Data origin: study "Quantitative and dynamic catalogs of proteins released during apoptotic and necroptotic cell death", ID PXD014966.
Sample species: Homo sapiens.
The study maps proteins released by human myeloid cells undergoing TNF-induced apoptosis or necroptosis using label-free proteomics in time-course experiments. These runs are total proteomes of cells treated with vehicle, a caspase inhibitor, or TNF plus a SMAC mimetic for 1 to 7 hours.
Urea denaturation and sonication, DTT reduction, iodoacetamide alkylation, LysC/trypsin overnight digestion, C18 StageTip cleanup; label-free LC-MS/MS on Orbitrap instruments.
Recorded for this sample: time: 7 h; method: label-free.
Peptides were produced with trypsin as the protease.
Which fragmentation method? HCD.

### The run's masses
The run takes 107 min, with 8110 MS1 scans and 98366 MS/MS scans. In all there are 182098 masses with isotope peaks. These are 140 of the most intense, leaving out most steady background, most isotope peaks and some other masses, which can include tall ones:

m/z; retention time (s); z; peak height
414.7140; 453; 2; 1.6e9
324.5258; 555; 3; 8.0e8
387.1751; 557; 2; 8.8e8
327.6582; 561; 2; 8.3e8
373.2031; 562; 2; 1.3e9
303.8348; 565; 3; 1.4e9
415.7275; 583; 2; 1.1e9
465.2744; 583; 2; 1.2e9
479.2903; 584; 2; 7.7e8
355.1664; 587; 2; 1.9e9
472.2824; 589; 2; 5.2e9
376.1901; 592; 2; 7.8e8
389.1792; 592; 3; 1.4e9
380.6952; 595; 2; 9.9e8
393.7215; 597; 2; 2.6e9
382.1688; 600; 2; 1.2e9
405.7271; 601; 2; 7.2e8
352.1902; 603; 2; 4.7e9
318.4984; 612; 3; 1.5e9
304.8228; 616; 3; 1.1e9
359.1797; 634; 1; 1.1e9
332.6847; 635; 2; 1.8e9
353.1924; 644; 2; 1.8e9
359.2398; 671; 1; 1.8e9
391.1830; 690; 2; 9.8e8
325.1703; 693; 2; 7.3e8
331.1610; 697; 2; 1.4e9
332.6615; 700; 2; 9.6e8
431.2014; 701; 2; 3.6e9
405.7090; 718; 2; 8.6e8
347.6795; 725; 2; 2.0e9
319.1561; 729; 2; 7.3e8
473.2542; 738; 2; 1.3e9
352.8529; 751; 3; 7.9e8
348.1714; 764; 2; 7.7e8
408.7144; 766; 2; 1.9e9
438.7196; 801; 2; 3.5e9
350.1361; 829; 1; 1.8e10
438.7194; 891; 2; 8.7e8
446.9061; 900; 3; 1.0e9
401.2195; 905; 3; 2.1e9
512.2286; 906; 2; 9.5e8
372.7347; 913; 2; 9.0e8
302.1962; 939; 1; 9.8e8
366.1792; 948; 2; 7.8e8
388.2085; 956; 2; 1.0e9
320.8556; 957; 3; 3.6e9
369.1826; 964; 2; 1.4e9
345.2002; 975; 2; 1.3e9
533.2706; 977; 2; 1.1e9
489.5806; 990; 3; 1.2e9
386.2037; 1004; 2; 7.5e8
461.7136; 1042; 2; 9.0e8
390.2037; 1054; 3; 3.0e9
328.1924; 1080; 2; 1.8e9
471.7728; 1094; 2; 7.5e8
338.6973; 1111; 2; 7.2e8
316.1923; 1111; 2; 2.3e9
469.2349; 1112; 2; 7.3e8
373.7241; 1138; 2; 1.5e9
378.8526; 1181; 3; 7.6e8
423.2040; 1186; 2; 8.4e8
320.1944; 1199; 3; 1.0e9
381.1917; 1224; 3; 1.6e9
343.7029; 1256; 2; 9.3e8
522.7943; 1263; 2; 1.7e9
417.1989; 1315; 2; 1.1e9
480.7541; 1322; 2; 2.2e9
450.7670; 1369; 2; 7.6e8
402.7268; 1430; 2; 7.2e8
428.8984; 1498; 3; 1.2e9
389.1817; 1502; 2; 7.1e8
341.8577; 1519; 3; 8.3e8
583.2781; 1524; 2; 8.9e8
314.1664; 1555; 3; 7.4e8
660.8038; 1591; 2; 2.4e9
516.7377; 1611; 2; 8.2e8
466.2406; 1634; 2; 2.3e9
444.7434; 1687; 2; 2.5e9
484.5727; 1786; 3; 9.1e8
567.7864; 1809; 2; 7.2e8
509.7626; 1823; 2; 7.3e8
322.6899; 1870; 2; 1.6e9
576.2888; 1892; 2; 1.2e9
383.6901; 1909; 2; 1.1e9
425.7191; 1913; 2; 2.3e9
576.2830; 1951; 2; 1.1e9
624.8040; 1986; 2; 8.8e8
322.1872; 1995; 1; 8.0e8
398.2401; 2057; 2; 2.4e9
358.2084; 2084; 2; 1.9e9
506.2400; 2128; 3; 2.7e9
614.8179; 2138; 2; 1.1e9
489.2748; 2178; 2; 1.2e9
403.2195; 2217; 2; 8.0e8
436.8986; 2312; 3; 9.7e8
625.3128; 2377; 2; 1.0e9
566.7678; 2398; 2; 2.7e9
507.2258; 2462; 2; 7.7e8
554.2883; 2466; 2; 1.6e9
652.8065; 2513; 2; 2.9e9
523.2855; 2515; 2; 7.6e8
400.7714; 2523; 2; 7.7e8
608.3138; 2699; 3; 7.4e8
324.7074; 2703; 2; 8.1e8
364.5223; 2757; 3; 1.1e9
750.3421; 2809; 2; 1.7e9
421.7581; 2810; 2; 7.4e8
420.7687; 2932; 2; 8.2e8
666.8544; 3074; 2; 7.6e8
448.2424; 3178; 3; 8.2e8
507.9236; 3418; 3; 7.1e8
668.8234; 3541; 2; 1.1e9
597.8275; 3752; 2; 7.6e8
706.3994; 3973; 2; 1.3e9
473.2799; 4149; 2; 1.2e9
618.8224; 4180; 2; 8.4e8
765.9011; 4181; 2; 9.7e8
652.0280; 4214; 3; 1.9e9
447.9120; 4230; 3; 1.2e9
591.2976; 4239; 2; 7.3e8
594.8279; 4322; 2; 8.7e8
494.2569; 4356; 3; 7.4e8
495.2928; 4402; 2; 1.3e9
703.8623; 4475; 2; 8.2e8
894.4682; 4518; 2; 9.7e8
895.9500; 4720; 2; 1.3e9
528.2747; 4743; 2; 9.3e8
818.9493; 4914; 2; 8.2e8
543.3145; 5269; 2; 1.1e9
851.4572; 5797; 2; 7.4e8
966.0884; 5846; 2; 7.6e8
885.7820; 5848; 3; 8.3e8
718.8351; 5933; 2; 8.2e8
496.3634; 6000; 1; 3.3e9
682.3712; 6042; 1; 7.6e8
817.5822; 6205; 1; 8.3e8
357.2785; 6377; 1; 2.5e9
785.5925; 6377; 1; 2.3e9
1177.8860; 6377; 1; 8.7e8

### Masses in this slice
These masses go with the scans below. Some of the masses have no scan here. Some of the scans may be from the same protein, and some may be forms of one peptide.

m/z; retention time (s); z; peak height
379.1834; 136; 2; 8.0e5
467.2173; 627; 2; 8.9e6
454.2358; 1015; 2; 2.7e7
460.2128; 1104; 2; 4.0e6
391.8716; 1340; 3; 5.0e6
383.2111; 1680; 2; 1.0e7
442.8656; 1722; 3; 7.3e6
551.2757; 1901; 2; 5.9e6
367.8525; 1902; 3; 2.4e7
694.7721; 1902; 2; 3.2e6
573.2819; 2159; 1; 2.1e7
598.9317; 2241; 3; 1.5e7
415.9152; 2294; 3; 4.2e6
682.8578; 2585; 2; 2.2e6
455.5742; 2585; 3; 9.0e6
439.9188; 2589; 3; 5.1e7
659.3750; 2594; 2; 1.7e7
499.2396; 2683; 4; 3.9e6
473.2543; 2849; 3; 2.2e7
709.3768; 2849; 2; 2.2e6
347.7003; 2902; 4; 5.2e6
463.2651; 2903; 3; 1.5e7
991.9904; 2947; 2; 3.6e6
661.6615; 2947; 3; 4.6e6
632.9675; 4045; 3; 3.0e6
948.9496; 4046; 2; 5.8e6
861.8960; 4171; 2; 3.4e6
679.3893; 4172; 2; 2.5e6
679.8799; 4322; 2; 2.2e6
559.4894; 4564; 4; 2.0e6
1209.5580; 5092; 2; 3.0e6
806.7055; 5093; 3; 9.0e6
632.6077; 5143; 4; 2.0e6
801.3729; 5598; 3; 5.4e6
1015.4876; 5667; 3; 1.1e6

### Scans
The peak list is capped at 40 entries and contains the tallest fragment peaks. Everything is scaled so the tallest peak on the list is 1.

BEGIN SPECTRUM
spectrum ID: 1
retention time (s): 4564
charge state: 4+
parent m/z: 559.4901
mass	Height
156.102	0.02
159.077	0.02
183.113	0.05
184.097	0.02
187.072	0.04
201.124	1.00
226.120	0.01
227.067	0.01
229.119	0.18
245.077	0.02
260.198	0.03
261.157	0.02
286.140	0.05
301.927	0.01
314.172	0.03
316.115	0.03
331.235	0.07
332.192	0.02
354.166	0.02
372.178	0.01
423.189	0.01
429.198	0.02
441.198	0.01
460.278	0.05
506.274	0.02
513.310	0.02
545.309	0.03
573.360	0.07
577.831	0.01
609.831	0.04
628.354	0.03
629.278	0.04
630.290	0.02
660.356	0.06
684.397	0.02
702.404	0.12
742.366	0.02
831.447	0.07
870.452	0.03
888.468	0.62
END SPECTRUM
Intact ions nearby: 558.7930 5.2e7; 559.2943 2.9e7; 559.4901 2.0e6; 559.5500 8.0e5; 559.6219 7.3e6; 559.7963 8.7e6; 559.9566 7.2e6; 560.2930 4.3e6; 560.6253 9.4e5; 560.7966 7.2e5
Peak identities: no assignments
Candidate sequences: unidentified

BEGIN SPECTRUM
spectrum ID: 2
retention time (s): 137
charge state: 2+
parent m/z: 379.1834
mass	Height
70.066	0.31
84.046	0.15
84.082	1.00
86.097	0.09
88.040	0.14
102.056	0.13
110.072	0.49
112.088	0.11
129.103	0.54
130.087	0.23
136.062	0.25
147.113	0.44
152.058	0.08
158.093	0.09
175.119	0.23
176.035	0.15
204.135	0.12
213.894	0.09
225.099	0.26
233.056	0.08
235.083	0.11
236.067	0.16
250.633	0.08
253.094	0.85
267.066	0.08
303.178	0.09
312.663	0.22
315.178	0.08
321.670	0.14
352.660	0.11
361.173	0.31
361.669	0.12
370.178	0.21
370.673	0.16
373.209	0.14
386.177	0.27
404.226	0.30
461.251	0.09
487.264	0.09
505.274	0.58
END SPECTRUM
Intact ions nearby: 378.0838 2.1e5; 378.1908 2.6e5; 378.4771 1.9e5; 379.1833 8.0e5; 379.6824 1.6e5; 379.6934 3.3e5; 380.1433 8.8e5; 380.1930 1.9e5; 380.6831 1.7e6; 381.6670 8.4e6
Peak identities: 175.12 (y(1) +R), 303.18 (y(3) +AG), 404.23 (y(4) +T), 505.27 (y(5) +T), 321.67 (y(6)²⁺ +H), 253.09 (b(2) +DH), 158.09 (y(1)-NH3), 487.26 (y(5)-H2O), 312.66 (y(6)-H2O²⁺), 235.08 (b(2)-H2O), 88.04 (a(1)), 225.10 (a(2)), 370.18 (parent-H2O²⁺), 370.67 (parent-NH3²⁺), 110.07 (Imm-H), 112.09 (Imm-R-NH3)
Candidate sequences:
  DHTTAGR	0.99

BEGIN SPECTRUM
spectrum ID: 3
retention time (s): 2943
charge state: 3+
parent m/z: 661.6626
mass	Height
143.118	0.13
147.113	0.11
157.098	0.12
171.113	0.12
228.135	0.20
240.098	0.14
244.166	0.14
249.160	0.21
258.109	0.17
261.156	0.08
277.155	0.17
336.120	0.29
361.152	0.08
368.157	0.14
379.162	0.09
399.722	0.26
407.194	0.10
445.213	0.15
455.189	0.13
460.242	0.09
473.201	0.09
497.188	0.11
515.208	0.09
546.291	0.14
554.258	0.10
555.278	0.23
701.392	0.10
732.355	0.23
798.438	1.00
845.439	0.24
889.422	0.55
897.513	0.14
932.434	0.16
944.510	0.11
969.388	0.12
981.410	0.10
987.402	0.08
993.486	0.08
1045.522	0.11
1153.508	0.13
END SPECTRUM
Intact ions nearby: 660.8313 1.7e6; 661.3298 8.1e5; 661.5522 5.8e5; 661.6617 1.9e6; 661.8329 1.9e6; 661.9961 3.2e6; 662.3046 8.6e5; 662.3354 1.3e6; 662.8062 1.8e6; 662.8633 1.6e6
Peak identities: 147.11 (y(1) +K), 244.17 (y(2) +P), 798.44 (y(7)), 399.72 (y(7)²⁺), 897.51 (y(8) +V), 258.11 (b(2) +EQ), 515.21 (b(4) +QE), 987.40 (b(10)), 240.10 (b(2)-H2O), 368.16 (b(3)-H2O), 969.39 (b(10)-H2O), 473.20 (int PSSGGS), 555.28 (int PTVQE)
Candidate sequences:
  EQQEPSSGGSVVPTVQEPK	0.90

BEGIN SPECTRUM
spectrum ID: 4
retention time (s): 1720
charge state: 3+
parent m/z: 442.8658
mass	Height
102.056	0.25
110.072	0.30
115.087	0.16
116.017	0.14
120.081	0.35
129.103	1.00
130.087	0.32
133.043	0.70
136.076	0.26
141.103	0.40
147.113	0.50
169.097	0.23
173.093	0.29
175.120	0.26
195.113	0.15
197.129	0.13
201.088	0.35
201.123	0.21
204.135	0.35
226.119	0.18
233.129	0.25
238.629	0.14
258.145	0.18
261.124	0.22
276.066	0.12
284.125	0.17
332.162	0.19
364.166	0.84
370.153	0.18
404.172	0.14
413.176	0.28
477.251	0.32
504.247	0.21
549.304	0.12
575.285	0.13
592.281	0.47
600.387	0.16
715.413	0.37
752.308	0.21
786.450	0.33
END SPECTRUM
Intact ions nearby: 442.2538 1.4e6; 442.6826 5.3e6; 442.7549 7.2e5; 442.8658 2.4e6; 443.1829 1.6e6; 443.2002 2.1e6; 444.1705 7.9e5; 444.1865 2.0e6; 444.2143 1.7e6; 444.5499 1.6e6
Peak identities: 147.11 (y(1) +K), 204.14 (y(2) +G), 364.17 (y(3) +C[+57.0215]), 477.25 (y(4) +I), 592.28 (y(5) +D), 752.31 (y(6) +C[+57.0215]), 504.25 (b(4)), 575.29 (b(5) +A), 129.10 (y(1)-H2O), 130.09 (y(1)-NH3), 226.12 (b(2)-H2O), 332.16 (int PYA), 133.04 (Imm-C(cam)), 136.08 (Imm-Y)
Candidate sequences:
  DKPYAC[+57.0215]DIC[+57.0215]GK	0.99

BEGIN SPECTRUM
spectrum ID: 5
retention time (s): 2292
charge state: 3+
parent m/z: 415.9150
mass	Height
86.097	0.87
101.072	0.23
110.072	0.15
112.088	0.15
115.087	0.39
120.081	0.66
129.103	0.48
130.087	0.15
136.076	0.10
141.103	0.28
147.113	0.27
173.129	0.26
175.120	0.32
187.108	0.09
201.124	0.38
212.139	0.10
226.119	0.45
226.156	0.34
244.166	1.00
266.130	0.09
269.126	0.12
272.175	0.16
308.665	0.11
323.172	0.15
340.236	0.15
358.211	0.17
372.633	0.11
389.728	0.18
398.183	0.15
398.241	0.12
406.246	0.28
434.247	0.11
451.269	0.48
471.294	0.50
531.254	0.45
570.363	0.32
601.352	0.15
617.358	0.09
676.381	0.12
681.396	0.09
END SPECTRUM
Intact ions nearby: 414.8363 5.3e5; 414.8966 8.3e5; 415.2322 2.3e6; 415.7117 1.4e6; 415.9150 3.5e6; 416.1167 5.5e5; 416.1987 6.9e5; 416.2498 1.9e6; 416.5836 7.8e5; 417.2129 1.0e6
Peak identities: 147.11 (y(1) +K), 244.17 (y(2) +P), 471.29 (y(5) +GGL), 570.36 (y(6) +V), 398.24 (y(8)²⁺ +PQ), 226.16 (b(2) +KP), 451.27 (b(4) +PQ), 676.38 (b(6) +PQ), 129.10 (y(1)-H2O), 130.09 (y(1)-NH3), 681.40 (y(7)-NH3), 389.73 (y(8)-NH3²⁺), 226.12 (int PQ), 323.17 (int PPQ), 86.10 (Imm-L/I), 101.07 (Imm-Q)
Candidate sequences:
  KPPQPQVGGLPK	0.99

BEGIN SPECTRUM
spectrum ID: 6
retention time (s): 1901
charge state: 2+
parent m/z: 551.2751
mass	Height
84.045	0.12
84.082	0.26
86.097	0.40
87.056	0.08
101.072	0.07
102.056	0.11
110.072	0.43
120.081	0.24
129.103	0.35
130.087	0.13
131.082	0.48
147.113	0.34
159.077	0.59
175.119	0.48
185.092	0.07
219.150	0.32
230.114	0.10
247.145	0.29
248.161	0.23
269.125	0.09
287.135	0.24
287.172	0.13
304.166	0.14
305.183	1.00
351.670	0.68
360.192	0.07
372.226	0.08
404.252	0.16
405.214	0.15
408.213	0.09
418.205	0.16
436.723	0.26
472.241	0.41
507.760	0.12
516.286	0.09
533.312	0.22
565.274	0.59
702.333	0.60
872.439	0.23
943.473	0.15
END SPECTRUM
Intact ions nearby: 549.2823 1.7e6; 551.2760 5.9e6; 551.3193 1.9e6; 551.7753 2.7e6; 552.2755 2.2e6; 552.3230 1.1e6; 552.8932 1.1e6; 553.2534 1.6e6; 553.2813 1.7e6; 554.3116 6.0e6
Peak identities: 175.12 (y(1) +R), 418.21 (y(3) +QD), 565.27 (y(4) +F), 702.33 (y(5) +H), 351.67 (y(5)²⁺), 408.21 (y(6)²⁺ +L), 872.44 (y(7) +G), 436.72 (y(7)²⁺), 943.47 (y(8) +A), 472.24 (y(8)²⁺), 507.76 (y(9)²⁺ +A), 159.08 (b(2) +SA), 230.11 (b(3) +A), 287.14 (b(4) +G), 269.13 (b(4)-H2O), 131.08 (a(2)), 84.05 (Imm-Q-NH3), 86.10 (Imm-L/I), 101.07 (Imm-Q), 110.07 (Imm-H), 120.08 (Imm-F)
Candidate sequences:
  SAAGLHFQDR	0.99

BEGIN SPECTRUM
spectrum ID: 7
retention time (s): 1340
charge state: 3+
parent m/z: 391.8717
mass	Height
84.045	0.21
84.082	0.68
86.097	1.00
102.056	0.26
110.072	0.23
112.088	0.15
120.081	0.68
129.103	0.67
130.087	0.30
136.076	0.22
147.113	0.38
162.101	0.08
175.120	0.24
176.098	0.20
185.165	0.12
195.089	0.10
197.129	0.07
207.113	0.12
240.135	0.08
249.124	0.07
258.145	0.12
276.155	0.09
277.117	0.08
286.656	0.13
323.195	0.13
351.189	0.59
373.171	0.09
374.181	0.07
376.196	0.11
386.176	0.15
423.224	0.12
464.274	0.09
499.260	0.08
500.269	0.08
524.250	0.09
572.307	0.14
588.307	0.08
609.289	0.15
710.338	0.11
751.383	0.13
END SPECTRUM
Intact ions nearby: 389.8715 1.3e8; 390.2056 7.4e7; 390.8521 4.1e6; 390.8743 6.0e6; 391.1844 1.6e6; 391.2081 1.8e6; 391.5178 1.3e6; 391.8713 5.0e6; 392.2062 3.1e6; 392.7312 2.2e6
Peak identities: 147.11 (y(1) +K), 276.16 (y(2) +E), 423.22 (y(3) +F), 609.29 (y(5) +GE), 710.34 (y(6) +T), 351.19 (b(2) +[+57.0215]-RH), 176.10 (b(2)²⁺), 464.27 (b(3) +L), 751.38 (b(6) +TGE), 376.20 (b(6)²⁺), 129.10 (y(1)-H2O), 130.09 (y(1)-NH3), 258.15 (y(2)-H2O), 323.20 (a(2)), 249.12 (int EF-CO), 277.12 (int EF), 84.05 (Imm-E-H2O), 84.08 (Imm-K-NH3), 86.10 (Imm-L/I), 102.06 (Imm-E), 110.07 (Imm-H), 112.09 (Imm-R-NH3), 120.08 (Imm-F)
Candidate sequences:
  [+57.0215]-RHLTGEFEK	0.40
  RH[+57.0215]LTGEFEK	0.30
These differ only in where the modification sits.

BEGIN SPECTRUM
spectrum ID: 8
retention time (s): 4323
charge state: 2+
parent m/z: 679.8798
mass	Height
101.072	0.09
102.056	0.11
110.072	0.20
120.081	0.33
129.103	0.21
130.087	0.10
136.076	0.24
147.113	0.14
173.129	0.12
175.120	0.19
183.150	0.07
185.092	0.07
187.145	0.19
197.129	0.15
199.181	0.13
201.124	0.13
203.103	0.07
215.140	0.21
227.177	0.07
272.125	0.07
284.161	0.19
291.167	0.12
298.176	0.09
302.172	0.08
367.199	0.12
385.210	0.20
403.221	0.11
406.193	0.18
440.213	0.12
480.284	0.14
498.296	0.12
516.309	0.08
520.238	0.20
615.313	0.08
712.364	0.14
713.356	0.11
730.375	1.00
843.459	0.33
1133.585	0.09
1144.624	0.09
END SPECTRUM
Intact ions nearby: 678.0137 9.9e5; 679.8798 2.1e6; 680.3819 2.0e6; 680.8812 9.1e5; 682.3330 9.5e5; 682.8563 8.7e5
Peak identities: 147.11 (y(1) +K), 291.17 (y(3) +GS), 406.19 (y(4) +N[+0.9840]), 520.24 (y(5) +N), 730.38 (y(7) +PI), 843.46 (y(8) +L), 1144.62 (y(11) +TSL), 215.14 (b(2) +IT), 403.22 (b(4) +TS), 516.31 (b(5) +L), 129.10 (y(1)-H2O), 130.09 (y(1)-NH3), 615.31 (y(6)-H2O), 712.36 (y(7)-H2O), 713.36 (y(7)-NH3), 197.13 (b(2)-H2O), 298.18 (b(3)-H2O), 385.21 (b(4)-H2O), 498.30 (b(5)-H2O), 187.15 (a(2)), 173.13 (int SL-CO), 185.09 (int TT-H2O), 199.18 (int LL-CO), 201.12 (int SL), 203.10 (int TT), 227.18 (int LL), 284.16 (int TSL-H2O), 302.17 (int TSL), 440.21 (int PINN[+0.9840])
Candidate sequences:
  ITTSLLPINN[+0.9840]GSK	0.98

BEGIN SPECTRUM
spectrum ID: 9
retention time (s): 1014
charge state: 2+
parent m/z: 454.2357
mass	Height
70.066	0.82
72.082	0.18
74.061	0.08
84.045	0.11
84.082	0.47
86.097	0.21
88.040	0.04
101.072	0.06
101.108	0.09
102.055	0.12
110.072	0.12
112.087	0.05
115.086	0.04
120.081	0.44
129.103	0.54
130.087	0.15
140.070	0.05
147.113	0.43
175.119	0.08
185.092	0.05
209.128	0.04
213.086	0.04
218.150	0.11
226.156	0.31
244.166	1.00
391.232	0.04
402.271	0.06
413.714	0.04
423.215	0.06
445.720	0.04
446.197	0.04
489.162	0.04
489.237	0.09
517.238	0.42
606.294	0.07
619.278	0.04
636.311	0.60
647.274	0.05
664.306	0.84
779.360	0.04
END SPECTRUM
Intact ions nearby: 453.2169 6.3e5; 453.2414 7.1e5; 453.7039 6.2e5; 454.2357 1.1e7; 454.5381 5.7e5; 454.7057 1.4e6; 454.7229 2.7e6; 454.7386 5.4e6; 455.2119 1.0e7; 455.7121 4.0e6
Peak identities: 147.11 (y(1) +K), 244.17 (y(2) +P), 391.23 (y(3) +F), 446.20 (b(4)), 517.24 (b(5) +A), 664.31 (b(6) +F), 129.10 (y(1)-H2O), 130.09 (y(1)-NH3), 226.16 (y(2)-H2O), 647.27 (b(6)-NH3), 636.31 (a(6)), 445.72 (parent-NH3²⁺), 70.07 (Imm-P), 84.08 (Imm-K-NH3), 88.04 (Imm-D), 101.11 (Imm-K), 112.09 (Imm-R-NH3), 120.08 (Imm-F)
Candidate sequences:
  RDSSAFPK	0.99

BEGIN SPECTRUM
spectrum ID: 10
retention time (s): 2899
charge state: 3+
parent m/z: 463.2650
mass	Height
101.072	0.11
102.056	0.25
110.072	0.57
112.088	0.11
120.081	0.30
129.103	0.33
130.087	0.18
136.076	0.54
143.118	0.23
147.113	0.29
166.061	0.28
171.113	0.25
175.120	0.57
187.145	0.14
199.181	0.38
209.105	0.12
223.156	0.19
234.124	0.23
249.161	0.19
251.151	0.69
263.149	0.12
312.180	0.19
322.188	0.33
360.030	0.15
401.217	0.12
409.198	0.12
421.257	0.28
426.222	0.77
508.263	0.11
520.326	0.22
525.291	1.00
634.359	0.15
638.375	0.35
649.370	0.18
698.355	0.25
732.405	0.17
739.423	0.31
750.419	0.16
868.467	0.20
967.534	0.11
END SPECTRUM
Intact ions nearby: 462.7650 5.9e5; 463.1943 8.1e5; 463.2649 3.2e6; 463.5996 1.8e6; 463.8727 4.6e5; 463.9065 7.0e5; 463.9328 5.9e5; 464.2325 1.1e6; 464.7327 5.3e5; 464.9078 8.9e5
Peak identities: 175.12 (y(1) +R), 312.18 (y(2) +H), 426.22 (y(3) +N), 525.29 (y(4) +V), 263.15 (y(4)²⁺), 638.38 (y(5) +L), 739.42 (y(6) +T), 868.47 (y(7) +E), 967.53 (y(8) +V), 251.15 (b(2) +LH), 322.19 (b(3) +A), 421.26 (b(4) +V), 520.33 (b(5) +V), 649.37 (b(6) +E), 750.42 (b(7) +T), 409.20 (y(3)-NH3), 508.26 (y(4)-NH3), 732.41 (b(7)-H2O), 223.16 (a(2)), 143.12 (int AV-CO), 171.11 (int AV), 209.11 (int HA), 102.06 (Imm-E), 110.07 (Imm-H), 112.09 (Imm-R-NH3)
Candidate sequences:
  LHAVVETLVNHR	0.99

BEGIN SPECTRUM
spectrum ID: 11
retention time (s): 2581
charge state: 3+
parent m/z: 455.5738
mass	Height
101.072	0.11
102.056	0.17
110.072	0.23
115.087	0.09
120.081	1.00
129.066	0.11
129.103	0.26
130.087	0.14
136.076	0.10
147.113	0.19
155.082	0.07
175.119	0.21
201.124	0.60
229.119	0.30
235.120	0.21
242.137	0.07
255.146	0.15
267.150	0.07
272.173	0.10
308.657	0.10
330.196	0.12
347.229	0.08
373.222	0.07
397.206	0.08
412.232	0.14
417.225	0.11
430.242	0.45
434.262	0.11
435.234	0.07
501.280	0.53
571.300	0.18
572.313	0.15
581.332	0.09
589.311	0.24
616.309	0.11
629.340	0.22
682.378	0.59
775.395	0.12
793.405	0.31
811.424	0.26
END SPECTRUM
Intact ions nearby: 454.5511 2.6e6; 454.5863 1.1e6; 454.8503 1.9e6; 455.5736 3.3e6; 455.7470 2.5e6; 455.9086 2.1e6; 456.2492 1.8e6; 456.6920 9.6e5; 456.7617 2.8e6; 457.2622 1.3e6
Peak identities: 175.12 (y(1) +R), 272.17 (y(2) +P), 373.22 (y(3) +T), 430.24 (y(4) +G), 501.28 (y(5) +A), 572.31 (y(6) +A), 629.34 (y(7) +G), 235.12 (b(2) +HP), 435.23 (b(4) +LS), 589.31 (b(6) +PG), 793.41 (b(8) +FG), 397.21 (b(8)²⁺), 255.15 (y(2)-NH3), 412.23 (y(4)-H2O), 242.14 (y(5)-H2O²⁺), 330.20 (b(3)-H2O), 417.23 (b(4)-H2O), 571.30 (b(6)-H2O), 775.40 (b(8)-H2O), 101.07 (int GA-CO), 129.07 (int GA), 155.08 (int PG), 201.12 (int LS), 110.07 (Imm-H), 120.08 (Imm-F)
Candidate sequences:
  HPLSPGFGAAGTPR	0.99
Probable second peptide in the scan: VETFSSLK, 2+, precursor 455.75. Ions: 147.11 (y(1)), 229.12 (b(2)), 347.23 (y(3)), 434.26 (y(4)), 581.33 (y(5)), 682.38 (y(6)), 811.42 (y(7))

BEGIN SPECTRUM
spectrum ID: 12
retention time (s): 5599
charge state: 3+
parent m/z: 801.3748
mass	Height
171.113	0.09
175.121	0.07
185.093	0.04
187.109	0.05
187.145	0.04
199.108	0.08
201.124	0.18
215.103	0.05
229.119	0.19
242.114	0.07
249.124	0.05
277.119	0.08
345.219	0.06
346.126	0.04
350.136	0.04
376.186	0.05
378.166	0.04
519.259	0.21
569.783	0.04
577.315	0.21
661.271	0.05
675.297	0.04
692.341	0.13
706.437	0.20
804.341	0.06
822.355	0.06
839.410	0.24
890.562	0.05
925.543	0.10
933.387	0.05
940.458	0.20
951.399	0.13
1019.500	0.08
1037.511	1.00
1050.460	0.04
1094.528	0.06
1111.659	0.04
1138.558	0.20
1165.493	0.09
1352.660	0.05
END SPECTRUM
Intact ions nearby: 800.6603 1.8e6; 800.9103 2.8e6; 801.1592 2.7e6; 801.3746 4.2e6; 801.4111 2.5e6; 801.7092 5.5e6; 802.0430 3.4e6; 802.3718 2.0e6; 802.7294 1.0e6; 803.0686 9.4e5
Peak identities: 175.12 (y(1) +R), 577.32 (y(5)), 692.34 (y(6) +D), 839.41 (y(7) +F), 940.46 (y(8) +T), 1037.51 (y(9) +P), 519.26 (y(9)²⁺), 1138.56 (y(10) +T), 569.78 (y(10)²⁺), 1352.66 (y(12) +DV), 229.12 (b(2) +VE), 376.19 (b(3) +F), 822.36 (b(7)), 951.40 (b(8) +E), 1050.46 (b(9) +V), 1165.49 (b(10) +D), 1019.50 (y(9)-H2O), 675.30 (b(6)-H2O), 804.34 (b(7)-H2O), 933.39 (b(8)-H2O), 201.12 (a(2)), 171.11 (int GL), 187.11 (int VD-CO), 199.11 (int TP), 215.10 (int VD), 249.12 (int TF), 277.12 (int EF), 346.13 (int SEE), 378.17 (int FET)
Candidate sequences:
  VEFETSEEVDVTPTFDTMGLR	0.99

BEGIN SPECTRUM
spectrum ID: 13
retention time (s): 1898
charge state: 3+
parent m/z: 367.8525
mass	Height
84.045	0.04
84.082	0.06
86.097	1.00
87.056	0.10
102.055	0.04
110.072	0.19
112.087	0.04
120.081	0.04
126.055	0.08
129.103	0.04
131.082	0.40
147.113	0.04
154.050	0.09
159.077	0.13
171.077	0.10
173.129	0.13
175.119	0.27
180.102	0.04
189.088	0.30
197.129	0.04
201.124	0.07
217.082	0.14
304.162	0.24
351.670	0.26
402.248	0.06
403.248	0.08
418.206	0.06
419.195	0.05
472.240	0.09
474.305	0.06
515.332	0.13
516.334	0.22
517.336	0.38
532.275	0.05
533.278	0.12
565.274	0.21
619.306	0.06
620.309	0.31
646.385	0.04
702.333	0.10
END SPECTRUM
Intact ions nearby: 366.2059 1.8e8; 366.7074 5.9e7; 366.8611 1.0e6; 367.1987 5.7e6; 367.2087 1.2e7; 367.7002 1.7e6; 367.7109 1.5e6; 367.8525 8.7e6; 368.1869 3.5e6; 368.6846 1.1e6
Same neutral mass as scan 6, in a different charge state and at about the same time. The peaks in common include that scan's b(2), y(1), y(3), y(4), y(5), y(5)²⁺ and y(8)²⁺.
Peak identities: 175.12 (y(1) +R), 418.21 (y(3) +QD), 565.27 (y(4) +F), 702.33 (y(5) +H), 351.67 (y(5)²⁺), 472.24 (y(8)²⁺ +AGL), 159.08 (b(2) +SA), 131.08 (a(2)), 84.05 (Imm-Q-NH3), 86.10 (Imm-L/I), 110.07 (Imm-H), 112.09 (Imm-R-NH3), 120.08 (Imm-F)
Candidate sequences:
  SAAGLHFQDR	0.99

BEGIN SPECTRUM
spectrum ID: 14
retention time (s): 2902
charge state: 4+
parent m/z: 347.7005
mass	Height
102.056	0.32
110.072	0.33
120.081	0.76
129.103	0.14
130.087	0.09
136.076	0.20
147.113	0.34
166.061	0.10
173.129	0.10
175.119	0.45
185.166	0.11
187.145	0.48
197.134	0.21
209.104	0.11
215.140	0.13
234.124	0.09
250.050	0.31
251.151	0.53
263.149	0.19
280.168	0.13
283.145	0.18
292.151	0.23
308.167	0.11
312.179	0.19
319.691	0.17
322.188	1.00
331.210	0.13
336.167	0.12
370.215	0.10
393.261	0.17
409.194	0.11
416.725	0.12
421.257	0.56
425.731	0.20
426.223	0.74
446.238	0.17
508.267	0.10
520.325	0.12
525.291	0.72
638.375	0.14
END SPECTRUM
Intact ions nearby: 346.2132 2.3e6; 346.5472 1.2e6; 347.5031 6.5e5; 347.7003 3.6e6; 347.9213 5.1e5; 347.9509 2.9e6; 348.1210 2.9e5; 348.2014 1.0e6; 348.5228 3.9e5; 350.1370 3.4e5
Same neutral mass as scan 10, in a different charge state and at about the same time. The peaks in common include that scan's b(4), b(5), y(1), y(2), y(3), y(4), y(4)²⁺ and y(5).
Peak identities: 175.12 (y(1) +R), 312.18 (y(2) +H), 426.22 (y(3) +N), 525.29 (y(4) +V), 263.15 (y(4)²⁺), 638.38 (y(5) +L), 319.69 (y(5)²⁺), 370.22 (y(6)²⁺ +T), 251.15 (b(2) +LH), 322.19 (b(3) +A), 421.26 (b(4) +V), 520.33 (b(5) +V), 409.19 (y(3)-NH3), 508.27 (y(4)-NH3), 425.73 (y(7)-H2O²⁺), 393.26 (a(4)), 187.15 (int TL-CO), 209.10 (int HA), 215.14 (int TL), 102.06 (Imm-E), 110.07 (Imm-H)
Candidate sequences:
  LHAVVETLVNHR	0.99

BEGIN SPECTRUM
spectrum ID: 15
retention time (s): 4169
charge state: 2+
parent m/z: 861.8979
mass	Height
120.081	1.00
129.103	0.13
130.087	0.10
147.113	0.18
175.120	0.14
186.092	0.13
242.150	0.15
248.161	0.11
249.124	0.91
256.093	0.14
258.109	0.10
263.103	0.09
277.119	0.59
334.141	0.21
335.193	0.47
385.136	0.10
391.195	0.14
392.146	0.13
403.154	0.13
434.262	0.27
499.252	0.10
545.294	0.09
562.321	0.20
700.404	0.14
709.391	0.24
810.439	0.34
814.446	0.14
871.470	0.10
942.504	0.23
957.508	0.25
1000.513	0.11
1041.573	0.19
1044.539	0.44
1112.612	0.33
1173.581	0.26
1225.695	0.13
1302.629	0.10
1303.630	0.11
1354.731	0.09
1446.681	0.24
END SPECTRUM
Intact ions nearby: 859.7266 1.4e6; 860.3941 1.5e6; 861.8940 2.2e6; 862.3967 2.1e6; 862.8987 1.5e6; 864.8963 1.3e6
Peak identities: 147.11 (y(1) +K), 248.16 (y(2) +T), 335.19 (y(3) +S), 434.26 (y(4) +V), 562.32 (y(5) +Q), 709.39 (y(6) +F), 810.44 (y(7) +T), 957.51 (y(8) +F), 1044.54 (y(9) +S), 1173.58 (y(10) +E), 1302.63 (y(11) +E), 1446.68 (y(13) +GS), 277.12 (b(2) +FE), 334.14 (b(3) +G), 129.10 (y(1)-H2O), 130.09 (y(1)-NH3), 545.29 (y(5)-NH3), 249.12 (a(2)), 120.08 (Imm-F), 1303.63 (y(11) isotope)
Candidate sequences:
  FEGSEESFTFQVSTK	0.99

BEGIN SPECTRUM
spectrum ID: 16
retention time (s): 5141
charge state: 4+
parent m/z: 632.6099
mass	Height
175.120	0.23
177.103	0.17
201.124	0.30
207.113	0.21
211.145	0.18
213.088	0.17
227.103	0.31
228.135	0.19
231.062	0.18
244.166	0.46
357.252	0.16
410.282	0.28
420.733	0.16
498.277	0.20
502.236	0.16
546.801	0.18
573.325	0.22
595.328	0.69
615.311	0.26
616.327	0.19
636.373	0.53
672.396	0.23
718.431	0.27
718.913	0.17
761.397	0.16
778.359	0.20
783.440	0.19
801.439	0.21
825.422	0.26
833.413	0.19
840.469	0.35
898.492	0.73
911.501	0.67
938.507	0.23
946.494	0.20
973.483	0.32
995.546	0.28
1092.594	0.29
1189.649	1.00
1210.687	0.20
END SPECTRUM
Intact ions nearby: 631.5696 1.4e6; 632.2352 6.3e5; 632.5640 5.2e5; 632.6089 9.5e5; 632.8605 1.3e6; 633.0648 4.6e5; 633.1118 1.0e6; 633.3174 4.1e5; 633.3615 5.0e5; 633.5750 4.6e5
Peak identities: 244.17 (y(2) +PK), 357.25 (y(3) +L), 573.33 (y(5) +TD), 672.40 (y(6) +V), 801.44 (y(7) +E), 898.49 (y(8) +P), 995.55 (y(9) +P), 498.28 (y(9)²⁺), 1092.59 (y(10) +P), 546.80 (y(10)²⁺), 1189.65 (y(11) +P), 595.33 (y(11)²⁺), 410.28 (b(4)), 636.37 (b(6) +PE), 783.44 (b(7) +F), 840.47 (b(8) +G), 420.73 (b(8)²⁺), 911.50 (b(9) +A), 1210.69 (b(12) +VSL), 718.43 (b(14)²⁺ +KP), 201.12 (int SL), 211.15 (int PL), 227.10 (int PE), 228.14 (int GAV)
Candidate sequences:
  KAPLPEFGAVSLKPPPPEVTDLPK	0.99

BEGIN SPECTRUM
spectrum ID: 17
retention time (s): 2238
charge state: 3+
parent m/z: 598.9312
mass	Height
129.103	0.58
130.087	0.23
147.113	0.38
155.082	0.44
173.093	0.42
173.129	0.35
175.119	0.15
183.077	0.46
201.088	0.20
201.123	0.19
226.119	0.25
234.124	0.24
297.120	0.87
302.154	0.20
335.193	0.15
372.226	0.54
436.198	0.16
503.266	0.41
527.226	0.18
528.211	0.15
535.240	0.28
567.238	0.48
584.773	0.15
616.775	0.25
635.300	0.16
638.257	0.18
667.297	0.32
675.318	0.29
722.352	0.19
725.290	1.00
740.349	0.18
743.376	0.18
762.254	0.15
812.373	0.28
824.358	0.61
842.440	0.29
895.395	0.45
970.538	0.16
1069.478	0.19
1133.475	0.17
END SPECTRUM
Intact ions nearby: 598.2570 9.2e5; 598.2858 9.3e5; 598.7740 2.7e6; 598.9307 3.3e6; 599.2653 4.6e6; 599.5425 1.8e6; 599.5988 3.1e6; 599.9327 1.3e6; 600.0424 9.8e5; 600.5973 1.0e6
Peak identities: 147.11 (y(1) +K), 372.23 (y(3) +PQ), 503.27 (y(4) +M), 675.32 (y(6) +GD), 812.37 (y(7) +H), 1133.48 (y(10) +SSM[+15.9949]), 567.24 (y(10)²⁺), 616.78 (y(11)²⁺ +V), 667.30 (y(12)²⁺ +T), 201.09 (b(2) +EA), 129.10 (y(1)-H2O), 130.09 (y(1)-NH3), 1069.48 (y(10)-CH4SO), 535.24 (y(10)-CH4SO²⁺), 584.77 (y(11)-CH4SO²⁺), 635.30 (y(12)-CH4SO²⁺), 183.08 (b(2)-H2O), 297.12 (b(3)-H2O), 638.26 (b(12)-NH3²⁺), 173.09 (a(2)), 173.13 (int TV-CO), 201.12 (int TV), 226.12 (int PQ)
Candidate sequences:
  EANFTVSSM[+15.9949]HGDMPQK	0.99
Probable second peptide in the scan: ADRETVAVKPTENNEEEFTSK, 4+, precursor 599.29. Ions: 335.19 (y(3)), 740.35 (y(6)), 743.38 (b(7)), 842.44 (b(8)), 970.54 (b(9))

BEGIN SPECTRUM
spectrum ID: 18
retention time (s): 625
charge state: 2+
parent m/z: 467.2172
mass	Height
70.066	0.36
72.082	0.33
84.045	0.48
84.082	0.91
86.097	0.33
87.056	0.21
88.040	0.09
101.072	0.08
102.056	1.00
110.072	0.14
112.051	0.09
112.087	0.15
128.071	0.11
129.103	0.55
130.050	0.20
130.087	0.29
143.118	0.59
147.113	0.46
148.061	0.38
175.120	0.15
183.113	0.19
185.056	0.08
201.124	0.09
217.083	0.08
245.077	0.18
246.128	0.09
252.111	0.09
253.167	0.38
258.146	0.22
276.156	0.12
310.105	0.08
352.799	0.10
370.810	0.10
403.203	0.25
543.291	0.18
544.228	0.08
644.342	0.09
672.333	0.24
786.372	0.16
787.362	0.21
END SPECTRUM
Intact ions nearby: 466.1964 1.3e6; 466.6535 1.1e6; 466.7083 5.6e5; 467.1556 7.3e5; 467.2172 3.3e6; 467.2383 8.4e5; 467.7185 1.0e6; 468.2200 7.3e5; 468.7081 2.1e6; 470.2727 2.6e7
Peak identities: 147.11 (y(1) +K), 276.16 (y(2) +E), 245.08 (b(2) +ED), 544.23 (b(5) +KNG), 129.10 (y(1)-H2O), 130.09 (y(1)-NH3), 258.15 (y(2)-H2O), 672.33 (y(6)-NH3), 786.37 (y(7)-H2O), 787.36 (y(7)-NH3), 102.06 (a(1)), 217.08 (a(2)), 84.05 (Imm-E-H2O), 84.08 (Imm-K-NH3), 87.06 (Imm-N), 88.04 (Imm-D)
Candidate sequences:
  EDKNGNEK	0.35
  LRSE[+57.0215]ENE	0.10
  [+57.0215]-LRSEENE	0.05

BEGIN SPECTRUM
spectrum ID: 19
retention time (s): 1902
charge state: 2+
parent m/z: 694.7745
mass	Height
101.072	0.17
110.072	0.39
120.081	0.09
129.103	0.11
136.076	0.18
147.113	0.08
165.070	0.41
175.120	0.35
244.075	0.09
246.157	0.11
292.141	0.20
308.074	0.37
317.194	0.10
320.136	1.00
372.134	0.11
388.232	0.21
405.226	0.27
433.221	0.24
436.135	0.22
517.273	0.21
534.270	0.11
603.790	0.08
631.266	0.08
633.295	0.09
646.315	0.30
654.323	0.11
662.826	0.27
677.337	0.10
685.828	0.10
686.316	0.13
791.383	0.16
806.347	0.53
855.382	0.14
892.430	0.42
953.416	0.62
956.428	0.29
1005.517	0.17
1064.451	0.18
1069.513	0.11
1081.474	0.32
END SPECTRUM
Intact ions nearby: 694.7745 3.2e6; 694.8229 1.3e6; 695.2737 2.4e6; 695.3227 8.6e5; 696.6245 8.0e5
Peak identities: 175.12 (y(1) +R), 246.16 (y(2) +A), 317.19 (y(3) +A), 388.23 (y(4) +A), 517.27 (y(5) +E), 646.32 (y(6) +E), 806.35 (y(7) +C[+57.0215]), 953.42 (y(8) +F), 1081.47 (y(9) +Q), 308.07 (b(2) +M[+15.9949]C[+57.0215]), 436.14 (b(3) +Q), 1064.45 (y(9)-NH3), 244.08 (b(2)-CH4SO), 372.13 (b(3)-CH4SO), 101.07 (Imm-Q), 120.08 (Imm-F)
Candidate sequences:
  M[+15.9949]C[+57.0215]QFC[+57.0215]EEAAAR	0.99

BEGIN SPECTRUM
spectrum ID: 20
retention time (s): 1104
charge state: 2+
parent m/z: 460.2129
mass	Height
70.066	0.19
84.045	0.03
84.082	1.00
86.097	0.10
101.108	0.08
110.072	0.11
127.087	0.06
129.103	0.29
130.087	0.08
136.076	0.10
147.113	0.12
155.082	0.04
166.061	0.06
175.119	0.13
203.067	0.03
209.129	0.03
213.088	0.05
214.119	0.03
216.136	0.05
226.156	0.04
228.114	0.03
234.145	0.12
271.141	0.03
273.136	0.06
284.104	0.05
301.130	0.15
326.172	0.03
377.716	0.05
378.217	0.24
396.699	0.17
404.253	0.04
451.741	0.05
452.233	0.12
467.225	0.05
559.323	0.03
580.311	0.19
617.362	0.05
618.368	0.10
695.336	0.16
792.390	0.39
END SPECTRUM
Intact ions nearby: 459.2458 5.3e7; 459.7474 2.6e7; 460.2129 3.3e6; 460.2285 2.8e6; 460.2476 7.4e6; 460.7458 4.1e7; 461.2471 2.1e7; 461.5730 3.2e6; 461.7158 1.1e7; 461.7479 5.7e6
Peak identities: 147.11 (y(1) +K), 155.08 (b(2) +GP), 129.10 (y(1)-H2O), 130.09 (y(1)-NH3), 127.09 (a(2)), 70.07 (Imm-P), 84.05 (Imm-E-H2O), 84.08 (Imm-K-NH3), 86.10 (Imm-L/I), 101.11 (Imm-K)
Candidate sequences:
  GPTEIC[+57.0215]DK	0.90
Probable second peptide in the scan: KPDIYER, 2+, precursor 460.75. Ions: 175.12 (y(1)), 226.16 (b(2)), 467.23 (y(3)), 580.31 (y(4)), 695.34 (y(5)), 792.39 (y(6))

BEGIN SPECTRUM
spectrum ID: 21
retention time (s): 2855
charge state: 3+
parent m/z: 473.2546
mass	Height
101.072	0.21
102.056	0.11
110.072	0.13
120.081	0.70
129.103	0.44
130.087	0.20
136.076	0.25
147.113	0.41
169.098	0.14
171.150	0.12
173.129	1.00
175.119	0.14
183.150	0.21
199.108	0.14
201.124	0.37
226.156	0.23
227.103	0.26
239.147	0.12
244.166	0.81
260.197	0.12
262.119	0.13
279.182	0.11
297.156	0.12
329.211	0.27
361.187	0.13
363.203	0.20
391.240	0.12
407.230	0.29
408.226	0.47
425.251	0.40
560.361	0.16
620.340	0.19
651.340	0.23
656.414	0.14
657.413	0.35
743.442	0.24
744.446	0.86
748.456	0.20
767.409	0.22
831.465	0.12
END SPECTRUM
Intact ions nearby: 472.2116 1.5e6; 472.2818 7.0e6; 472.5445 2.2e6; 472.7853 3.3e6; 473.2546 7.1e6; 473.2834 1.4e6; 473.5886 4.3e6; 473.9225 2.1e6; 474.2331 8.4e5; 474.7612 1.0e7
Peak identities: 147.11 (y(1) +K), 244.17 (y(2) +P), 407.23 (y(3) +Y), 620.34 (y(5) +NV), 767.41 (y(6) +F), 226.16 (b(2) +KP), 425.25 (b(4) +AQ), 651.34 (b(6) +PE), 129.10 (y(1)-H2O), 130.09 (y(1)-NH3), 279.18 (b(3)-H2O), 408.23 (b(4)-NH3), 169.10 (int PA), 199.11 (int PE-CO), 227.10 (int PE), 262.12 (int FN), 297.16 (int PAQ), 361.19 (int FNV), 101.07 (Imm-Q), 102.06 (Imm-E), 120.08 (Imm-F), 136.08 (Imm-Y)
Candidate sequences:
  KPAQPEFNVYPK	0.99

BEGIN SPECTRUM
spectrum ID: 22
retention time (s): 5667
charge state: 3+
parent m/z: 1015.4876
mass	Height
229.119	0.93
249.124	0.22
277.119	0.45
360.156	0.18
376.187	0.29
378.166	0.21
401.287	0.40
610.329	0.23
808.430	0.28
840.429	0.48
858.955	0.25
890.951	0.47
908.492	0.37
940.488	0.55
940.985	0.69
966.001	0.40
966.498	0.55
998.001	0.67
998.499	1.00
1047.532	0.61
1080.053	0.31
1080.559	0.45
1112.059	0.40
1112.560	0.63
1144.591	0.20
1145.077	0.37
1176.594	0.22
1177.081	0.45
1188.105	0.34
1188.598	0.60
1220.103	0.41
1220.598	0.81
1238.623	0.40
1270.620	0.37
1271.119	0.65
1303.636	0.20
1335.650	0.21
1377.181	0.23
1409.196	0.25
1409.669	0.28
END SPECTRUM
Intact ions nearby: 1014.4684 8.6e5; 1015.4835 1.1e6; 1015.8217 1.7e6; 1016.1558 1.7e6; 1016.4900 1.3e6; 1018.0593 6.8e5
Compared with scan 12, the neutral mass is about 642.34 Da heavier. The peaks in common include scan 12's b(2) and b(3). Shifted by that mass, divided by the ion's charge: that scan's y(9)²⁺ to 840.43 (y(14)²⁺ here), y(10)²⁺ to 890.95 (y(15)²⁺ here).
Peak identities: 401.29 (y(3) +LLR), 610.33 (y(10)²⁺), 840.43 (y(14)²⁺), 890.95 (y(15)²⁺ +T), 940.49 (y(16)²⁺ +V), 998.00 (y(17)²⁺ +D), 1047.53 (y(18)²⁺ +V), 1112.06 (y(19)²⁺ +E), 1220.10 (y(21)²⁺ +SE), 1270.62 (y(22)²⁺ +T), 229.12 (b(2) +VE), 376.19 (b(3) +F), 808.43 (y(14)-CH4SO²⁺), 858.96 (y(15)-CH4SO²⁺), 908.49 (y(16)-CH4SO²⁺), 966.00 (y(17)-CH4SO²⁺), 1080.05 (y(19)-CH4SO²⁺), 1238.62 (y(22)-CH4SO²⁺), 360.16 (int FET-H2O), 378.17 (int FET), 940.99 (y(16)²⁺ isotope), 966.50 (y(17)-CH4SO²⁺ isotope), 998.50 (y(17)²⁺ isotope), 1080.56 (y(19)-CH4SO²⁺ isotope), 1112.56 (y(19)²⁺ isotope), 1220.60 (y(21)²⁺ isotope), 1271.12 (y(22)²⁺ isotope)
Candidate sequences:
  VEFETSEEVDVTPTFDTM[+15.9949]GLREDLLR	0.99

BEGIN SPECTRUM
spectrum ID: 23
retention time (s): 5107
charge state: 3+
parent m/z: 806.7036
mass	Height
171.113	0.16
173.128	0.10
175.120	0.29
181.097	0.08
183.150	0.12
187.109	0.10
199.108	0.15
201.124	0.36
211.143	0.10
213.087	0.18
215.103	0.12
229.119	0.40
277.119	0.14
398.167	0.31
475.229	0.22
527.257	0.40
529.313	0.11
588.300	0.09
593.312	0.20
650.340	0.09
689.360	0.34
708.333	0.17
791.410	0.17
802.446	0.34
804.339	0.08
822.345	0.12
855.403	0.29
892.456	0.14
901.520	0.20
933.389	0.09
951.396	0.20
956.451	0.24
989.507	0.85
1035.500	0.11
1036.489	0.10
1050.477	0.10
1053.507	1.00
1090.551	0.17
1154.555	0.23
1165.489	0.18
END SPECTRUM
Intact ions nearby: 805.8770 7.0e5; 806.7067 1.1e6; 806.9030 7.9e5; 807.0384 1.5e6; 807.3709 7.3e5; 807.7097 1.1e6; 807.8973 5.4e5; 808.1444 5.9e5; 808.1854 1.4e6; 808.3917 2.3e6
Against scan 12, the neutral mass is about 15.99 Da heavier. The peaks in common include that scan's b(2), b(8), b(10) and y(1). Moved by the same mass: that scan's y(5) to 593.31, y(6) to 708.33, y(7) to 855.40, y(8) to 956.45, y(9) to 1053.51.
Peak identities: 175.12 (y(1) +R), 593.31 (y(5)), 708.33 (y(6) +D), 855.40 (y(7) +F), 956.45 (y(8) +T), 1053.51 (y(9) +P), 527.26 (y(9)²⁺), 1154.56 (y(10) +T), 229.12 (b(2) +VE), 951.40 (b(8)), 1165.49 (b(10) +VD), 475.23 (y(4)-NH3), 529.31 (y(5)-CH4SO), 791.41 (y(7)-CH4SO), 892.46 (y(8)-CH4SO), 989.51 (y(9)-CH4SO), 1035.50 (y(9)-H2O), 1036.49 (y(9)-NH3), 1090.55 (y(10)-CH4SO), 804.34 (b(7)-H2O), 933.39 (b(8)-H2O), 201.12 (a(2)), 171.11 (int GL), 181.10 (int TP-H2O), 187.11 (int VD-CO), 199.11 (int TP), 215.10 (int VD), 277.12 (int EF)
Candidate sequences:
  VEFETSEEVDVTPTFDTM[+15.9949]GLR	0.99

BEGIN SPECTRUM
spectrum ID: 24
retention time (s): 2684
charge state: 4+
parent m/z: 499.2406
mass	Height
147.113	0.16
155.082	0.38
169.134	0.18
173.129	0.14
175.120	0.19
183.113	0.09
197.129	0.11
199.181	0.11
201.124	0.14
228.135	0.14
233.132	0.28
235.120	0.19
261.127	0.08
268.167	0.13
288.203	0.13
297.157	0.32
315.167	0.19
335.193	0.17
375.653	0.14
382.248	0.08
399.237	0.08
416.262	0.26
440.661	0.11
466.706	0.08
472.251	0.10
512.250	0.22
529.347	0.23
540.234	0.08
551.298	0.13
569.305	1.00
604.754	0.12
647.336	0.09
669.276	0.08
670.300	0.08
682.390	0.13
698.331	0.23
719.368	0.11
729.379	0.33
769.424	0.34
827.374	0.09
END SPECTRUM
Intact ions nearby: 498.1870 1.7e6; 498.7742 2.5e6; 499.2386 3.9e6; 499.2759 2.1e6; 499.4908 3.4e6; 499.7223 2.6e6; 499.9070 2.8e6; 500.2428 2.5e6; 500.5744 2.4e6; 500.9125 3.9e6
Peak identities: 175.12 (y(1) +R), 288.20 (y(2) +L), 416.26 (y(3) +Q), 529.35 (y(4) +L), 375.65 (b(6)²⁺), 540.23 (b(9)²⁺ +VTE), 604.75 (b(10)²⁺ +E), 669.28 (b(11)²⁺ +E), 399.24 (y(3)-NH3), 769.42 (y(6)-NH3), 466.71 (b(8)-H2O²⁺)
Candidate sequences:
  HSEC[+57.0215]VHVTEEEQLQLR	0.99

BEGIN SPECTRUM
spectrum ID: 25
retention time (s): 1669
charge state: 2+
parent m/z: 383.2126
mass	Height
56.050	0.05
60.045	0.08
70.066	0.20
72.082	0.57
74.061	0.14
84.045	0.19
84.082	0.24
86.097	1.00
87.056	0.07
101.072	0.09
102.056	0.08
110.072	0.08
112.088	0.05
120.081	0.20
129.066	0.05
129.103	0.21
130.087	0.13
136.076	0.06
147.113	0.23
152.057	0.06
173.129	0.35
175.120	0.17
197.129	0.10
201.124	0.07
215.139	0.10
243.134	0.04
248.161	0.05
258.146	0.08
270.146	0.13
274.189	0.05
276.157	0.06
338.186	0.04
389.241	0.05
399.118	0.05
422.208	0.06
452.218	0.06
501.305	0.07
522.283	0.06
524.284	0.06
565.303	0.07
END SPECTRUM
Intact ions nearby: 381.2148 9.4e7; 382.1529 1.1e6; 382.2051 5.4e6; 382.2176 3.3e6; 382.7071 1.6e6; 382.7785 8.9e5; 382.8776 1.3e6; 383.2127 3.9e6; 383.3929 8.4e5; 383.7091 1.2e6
Peak identities: 147.11 (y(1) +K), 248.16 (y(2) +T), 452.22 (y(4) +GM[+15.9949]), 565.30 (y(5) +I), 201.12 (b(2) +SL), 129.10 (y(1)-H2O), 130.09 (y(1)-NH3), 501.31 (y(5)-CH4SO), 60.05 (a(1)), 173.13 (a(2)), 74.06 (Imm-T), 84.08 (Imm-K-NH3), 86.10 (Imm-L/I)
Candidate sequences:
  SLIGM[+15.9949]TK	0.95

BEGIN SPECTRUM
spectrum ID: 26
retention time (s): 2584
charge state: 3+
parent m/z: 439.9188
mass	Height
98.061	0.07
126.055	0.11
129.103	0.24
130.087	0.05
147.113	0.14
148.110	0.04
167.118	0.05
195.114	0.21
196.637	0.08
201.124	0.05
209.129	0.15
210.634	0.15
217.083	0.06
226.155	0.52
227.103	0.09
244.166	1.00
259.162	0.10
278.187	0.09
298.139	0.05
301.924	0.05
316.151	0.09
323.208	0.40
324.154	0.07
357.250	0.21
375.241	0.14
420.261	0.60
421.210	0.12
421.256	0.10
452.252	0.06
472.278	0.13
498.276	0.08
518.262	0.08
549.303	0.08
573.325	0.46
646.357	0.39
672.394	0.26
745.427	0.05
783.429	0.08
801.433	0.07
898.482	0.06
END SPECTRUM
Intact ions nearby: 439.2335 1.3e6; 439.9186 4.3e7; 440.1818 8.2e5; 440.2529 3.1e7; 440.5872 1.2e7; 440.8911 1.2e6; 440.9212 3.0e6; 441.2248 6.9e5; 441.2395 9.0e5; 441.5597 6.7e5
Relative to scan 16, the neutral mass is about 1209.68 Da lighter. Shared peaks include scan 16's y(2), y(3), y(5), y(6), y(7), y(8) and y(9)²⁺.
Peak identities: 147.11 (y(1) +K), 244.17 (y(2) +P), 357.25 (y(3) +L), 472.28 (y(4) +D), 573.33 (y(5) +T), 672.39 (y(6) +V), 801.43 (y(7) +E), 898.48 (y(8) +P), 498.28 (y(9)²⁺ +P), 226.16 (b(2) +KP), 323.21 (b(3) +P), 420.26 (b(4) +P), 210.63 (b(4)²⁺), 259.16 (b(5)²⁺ +P), 646.36 (b(6) +E), 745.43 (b(7) +V), 129.10 (y(1)-H2O), 130.09 (y(1)-NH3), 783.43 (y(7)-H2O), 209.13 (b(2)-NH3), 167.12 (int PP-CO), 195.11 (int PP), 201.12 (int VT), 217.08 (int TD), 227.10 (int PE), 298.14 (int VTD-H2O), 316.15 (int VTD), 324.15 (int PPE), 421.21 (int PPPE), 518.26 (int PPPPE)
Candidate sequences:
  KPPPPEVTDLPK	0.99

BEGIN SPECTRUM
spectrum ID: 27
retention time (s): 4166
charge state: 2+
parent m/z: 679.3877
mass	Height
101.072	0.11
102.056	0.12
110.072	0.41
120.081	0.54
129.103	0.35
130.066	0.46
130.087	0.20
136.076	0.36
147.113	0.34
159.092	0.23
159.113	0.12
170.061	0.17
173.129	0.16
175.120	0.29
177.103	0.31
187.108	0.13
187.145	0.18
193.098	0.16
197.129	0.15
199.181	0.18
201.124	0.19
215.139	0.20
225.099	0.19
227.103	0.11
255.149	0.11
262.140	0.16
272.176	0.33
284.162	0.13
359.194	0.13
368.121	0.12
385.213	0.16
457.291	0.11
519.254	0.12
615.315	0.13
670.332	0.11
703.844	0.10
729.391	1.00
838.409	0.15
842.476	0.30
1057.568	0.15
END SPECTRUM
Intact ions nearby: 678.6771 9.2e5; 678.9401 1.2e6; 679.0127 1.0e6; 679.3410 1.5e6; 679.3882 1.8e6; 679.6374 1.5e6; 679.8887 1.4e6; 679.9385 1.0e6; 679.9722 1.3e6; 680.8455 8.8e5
Relative to scan 8, the neutral mass is about 0.98 Da lighter. Shared peaks include that scan's b(2) and y(1). Shifted by that mass: scan 8's y(5) to 519.25, y(7) to 729.39, y(8) to 842.48.
Peak identities: 147.11 (y(1) +K), 519.25 (y(5)), 729.39 (y(7) +PI), 842.48 (y(8) +L), 215.14 (b(2) +IT), 129.10 (y(1)-H2O), 130.09 (y(1)-NH3), 615.32 (y(6)-NH3), 197.13 (b(2)-H2O), 385.21 (b(4)-H2O), 187.15 (a(2))
Candidate sequences:
  ITTSLLPINNGSK	0.90

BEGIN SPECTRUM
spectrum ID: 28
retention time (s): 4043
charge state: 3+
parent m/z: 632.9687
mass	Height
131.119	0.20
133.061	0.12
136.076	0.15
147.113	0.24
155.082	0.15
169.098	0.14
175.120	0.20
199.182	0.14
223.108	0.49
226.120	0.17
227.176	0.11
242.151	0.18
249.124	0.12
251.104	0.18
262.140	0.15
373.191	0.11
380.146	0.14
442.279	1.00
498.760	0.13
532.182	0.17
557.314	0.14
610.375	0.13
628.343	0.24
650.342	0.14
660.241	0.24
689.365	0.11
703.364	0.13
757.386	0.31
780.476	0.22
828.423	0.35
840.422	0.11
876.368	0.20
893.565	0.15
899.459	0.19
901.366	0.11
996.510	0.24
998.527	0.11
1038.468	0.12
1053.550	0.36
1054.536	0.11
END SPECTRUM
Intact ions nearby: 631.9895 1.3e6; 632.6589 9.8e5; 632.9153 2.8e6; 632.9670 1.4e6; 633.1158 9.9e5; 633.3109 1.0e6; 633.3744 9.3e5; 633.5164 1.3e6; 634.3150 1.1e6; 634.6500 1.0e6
Peak identities: 175.12 (y(1) +R), 442.28 (y(4) +PLG), 628.34 (y(6) +AD), 757.39 (y(7) +E), 828.42 (y(8) +A), 899.46 (y(9) +A), 996.51 (y(10) +P), 498.76 (y(10)²⁺), 532.18 (b(6)), 660.24 (b(7) +Q), 155.08 (int GP), 169.10 (int PA), 226.12 (int AGP), 242.15 (int QL)
Candidate sequences:
  DC[+57.0215]GGAAQLAGPAAEADPLGR	0.99

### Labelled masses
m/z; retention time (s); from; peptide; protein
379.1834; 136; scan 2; DHTTAGR; SEL1L
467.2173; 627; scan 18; EDKNGNEK (only a guess); -
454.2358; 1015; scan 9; RDSSAFPK; PRAM1
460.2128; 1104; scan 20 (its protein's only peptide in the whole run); GPTEIC[+57.0215]DK; C18orf32 (rests on one peptide)
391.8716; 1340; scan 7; [+57.0215]-RHLTGEFEK (only a guess); RAN, if the peptide is right
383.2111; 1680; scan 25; SLIGM[+15.9949]TK; SNX1
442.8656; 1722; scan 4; DKPYAC[+57.0215]DIC[+57.0215]GK; DPF2
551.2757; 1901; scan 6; SAAGLHFQDR; PRAM1
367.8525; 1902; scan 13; SAAGLHFQDR; PRAM1
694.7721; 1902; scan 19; M[+15.9949]C[+57.0215]QFC[+57.0215]EEAAAR; PIK3CD
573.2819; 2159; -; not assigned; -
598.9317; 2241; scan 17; EANFTVSSM[+15.9949]HGDMPQK; EIF4A3
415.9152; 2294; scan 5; KPPQPQVGGLPK; PRAM1
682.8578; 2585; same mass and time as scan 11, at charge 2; HPLSPGFGAAGTPR; PRAM1
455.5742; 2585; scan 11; HPLSPGFGAAGTPR; PRAM1
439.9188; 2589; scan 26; KPPPPEVTDLPK; PRAM1
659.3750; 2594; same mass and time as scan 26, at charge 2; KPPPPEVTDLPK; PRAM1
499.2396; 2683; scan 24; HSEC[+57.0215]VHVTEEEQLQLR; PIK3CD
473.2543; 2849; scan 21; KPAQPEFNVYPK; PRAM1
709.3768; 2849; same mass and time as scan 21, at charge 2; KPAQPEFNVYPK; PRAM1
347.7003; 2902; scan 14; LHAVVETLVNHR; SNX1
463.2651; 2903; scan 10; LHAVVETLVNHR; SNX1
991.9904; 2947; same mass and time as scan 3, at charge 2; EQQEPSSGGSVVPTVQEPK; TMX3
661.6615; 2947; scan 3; EQQEPSSGGSVVPTVQEPK; TMX3
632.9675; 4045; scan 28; DC[+57.0215]GGAAQLAGPAAEADPLGR; RNF114
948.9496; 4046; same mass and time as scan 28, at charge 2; DC[+57.0215]GGAAQLAGPAAEADPLGR; RNF114
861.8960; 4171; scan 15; FEGSEESFTFQVSTK; PIK3CD
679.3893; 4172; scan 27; ITTSLLPINNGSK; SNX1
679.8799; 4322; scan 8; ITTSLLPINN[+0.9840]GSK; SNX1
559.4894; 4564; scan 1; not assigned; -
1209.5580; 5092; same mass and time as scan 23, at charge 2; VEFETSEEVDVTPTFDTM[+15.9949]GLR; EIF4A3
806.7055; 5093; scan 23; VEFETSEEVDVTPTFDTM[+15.9949]GLR; EIF4A3
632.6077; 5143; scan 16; KAPLPEFGAVSLKPPPPEVTDLPK; PRAM1
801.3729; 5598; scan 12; VEFETSEEVDVTPTFDTMGLR; EIF4A3
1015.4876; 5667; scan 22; VEFETSEEVDVTPTFDTM[+15.9949]GLREDLLR; EIF4A3

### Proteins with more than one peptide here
- Scans 5, 6, 9, 11, 13, 16, 21 and 26: 7 peptides of PML-RARA-regulated adapter molecule 1 (PRAM1, Q96QH2). These scans cover residues 58-81, 215-238, 264-271, 404-417 and 484-493 of its 670 residues.
- Scans 8, 10, 14, 25 and 27: 3 peptides of Sorting nexin-1 (SNX1, Q13596). These scans cover residues 61-73, 215-221 and 326-337 of its 522 residues.
- Scans 12, 17, 22 and 23: 3 peptides of Eukaryotic initiation factor 4A-III (EIF4A3, P38919). These scans cover residues 26-51 and 299-314 of its 411 residues.
- Scans 15, 19 and 24: 3 peptides of Phosphatidylinositol 4,5-bisphosphate 3-kinase catalytic subunit delta isoform (PIK3CD, O00329). These scans cover residues 143-153, 196-210 and 497-512 of its 1044 residues.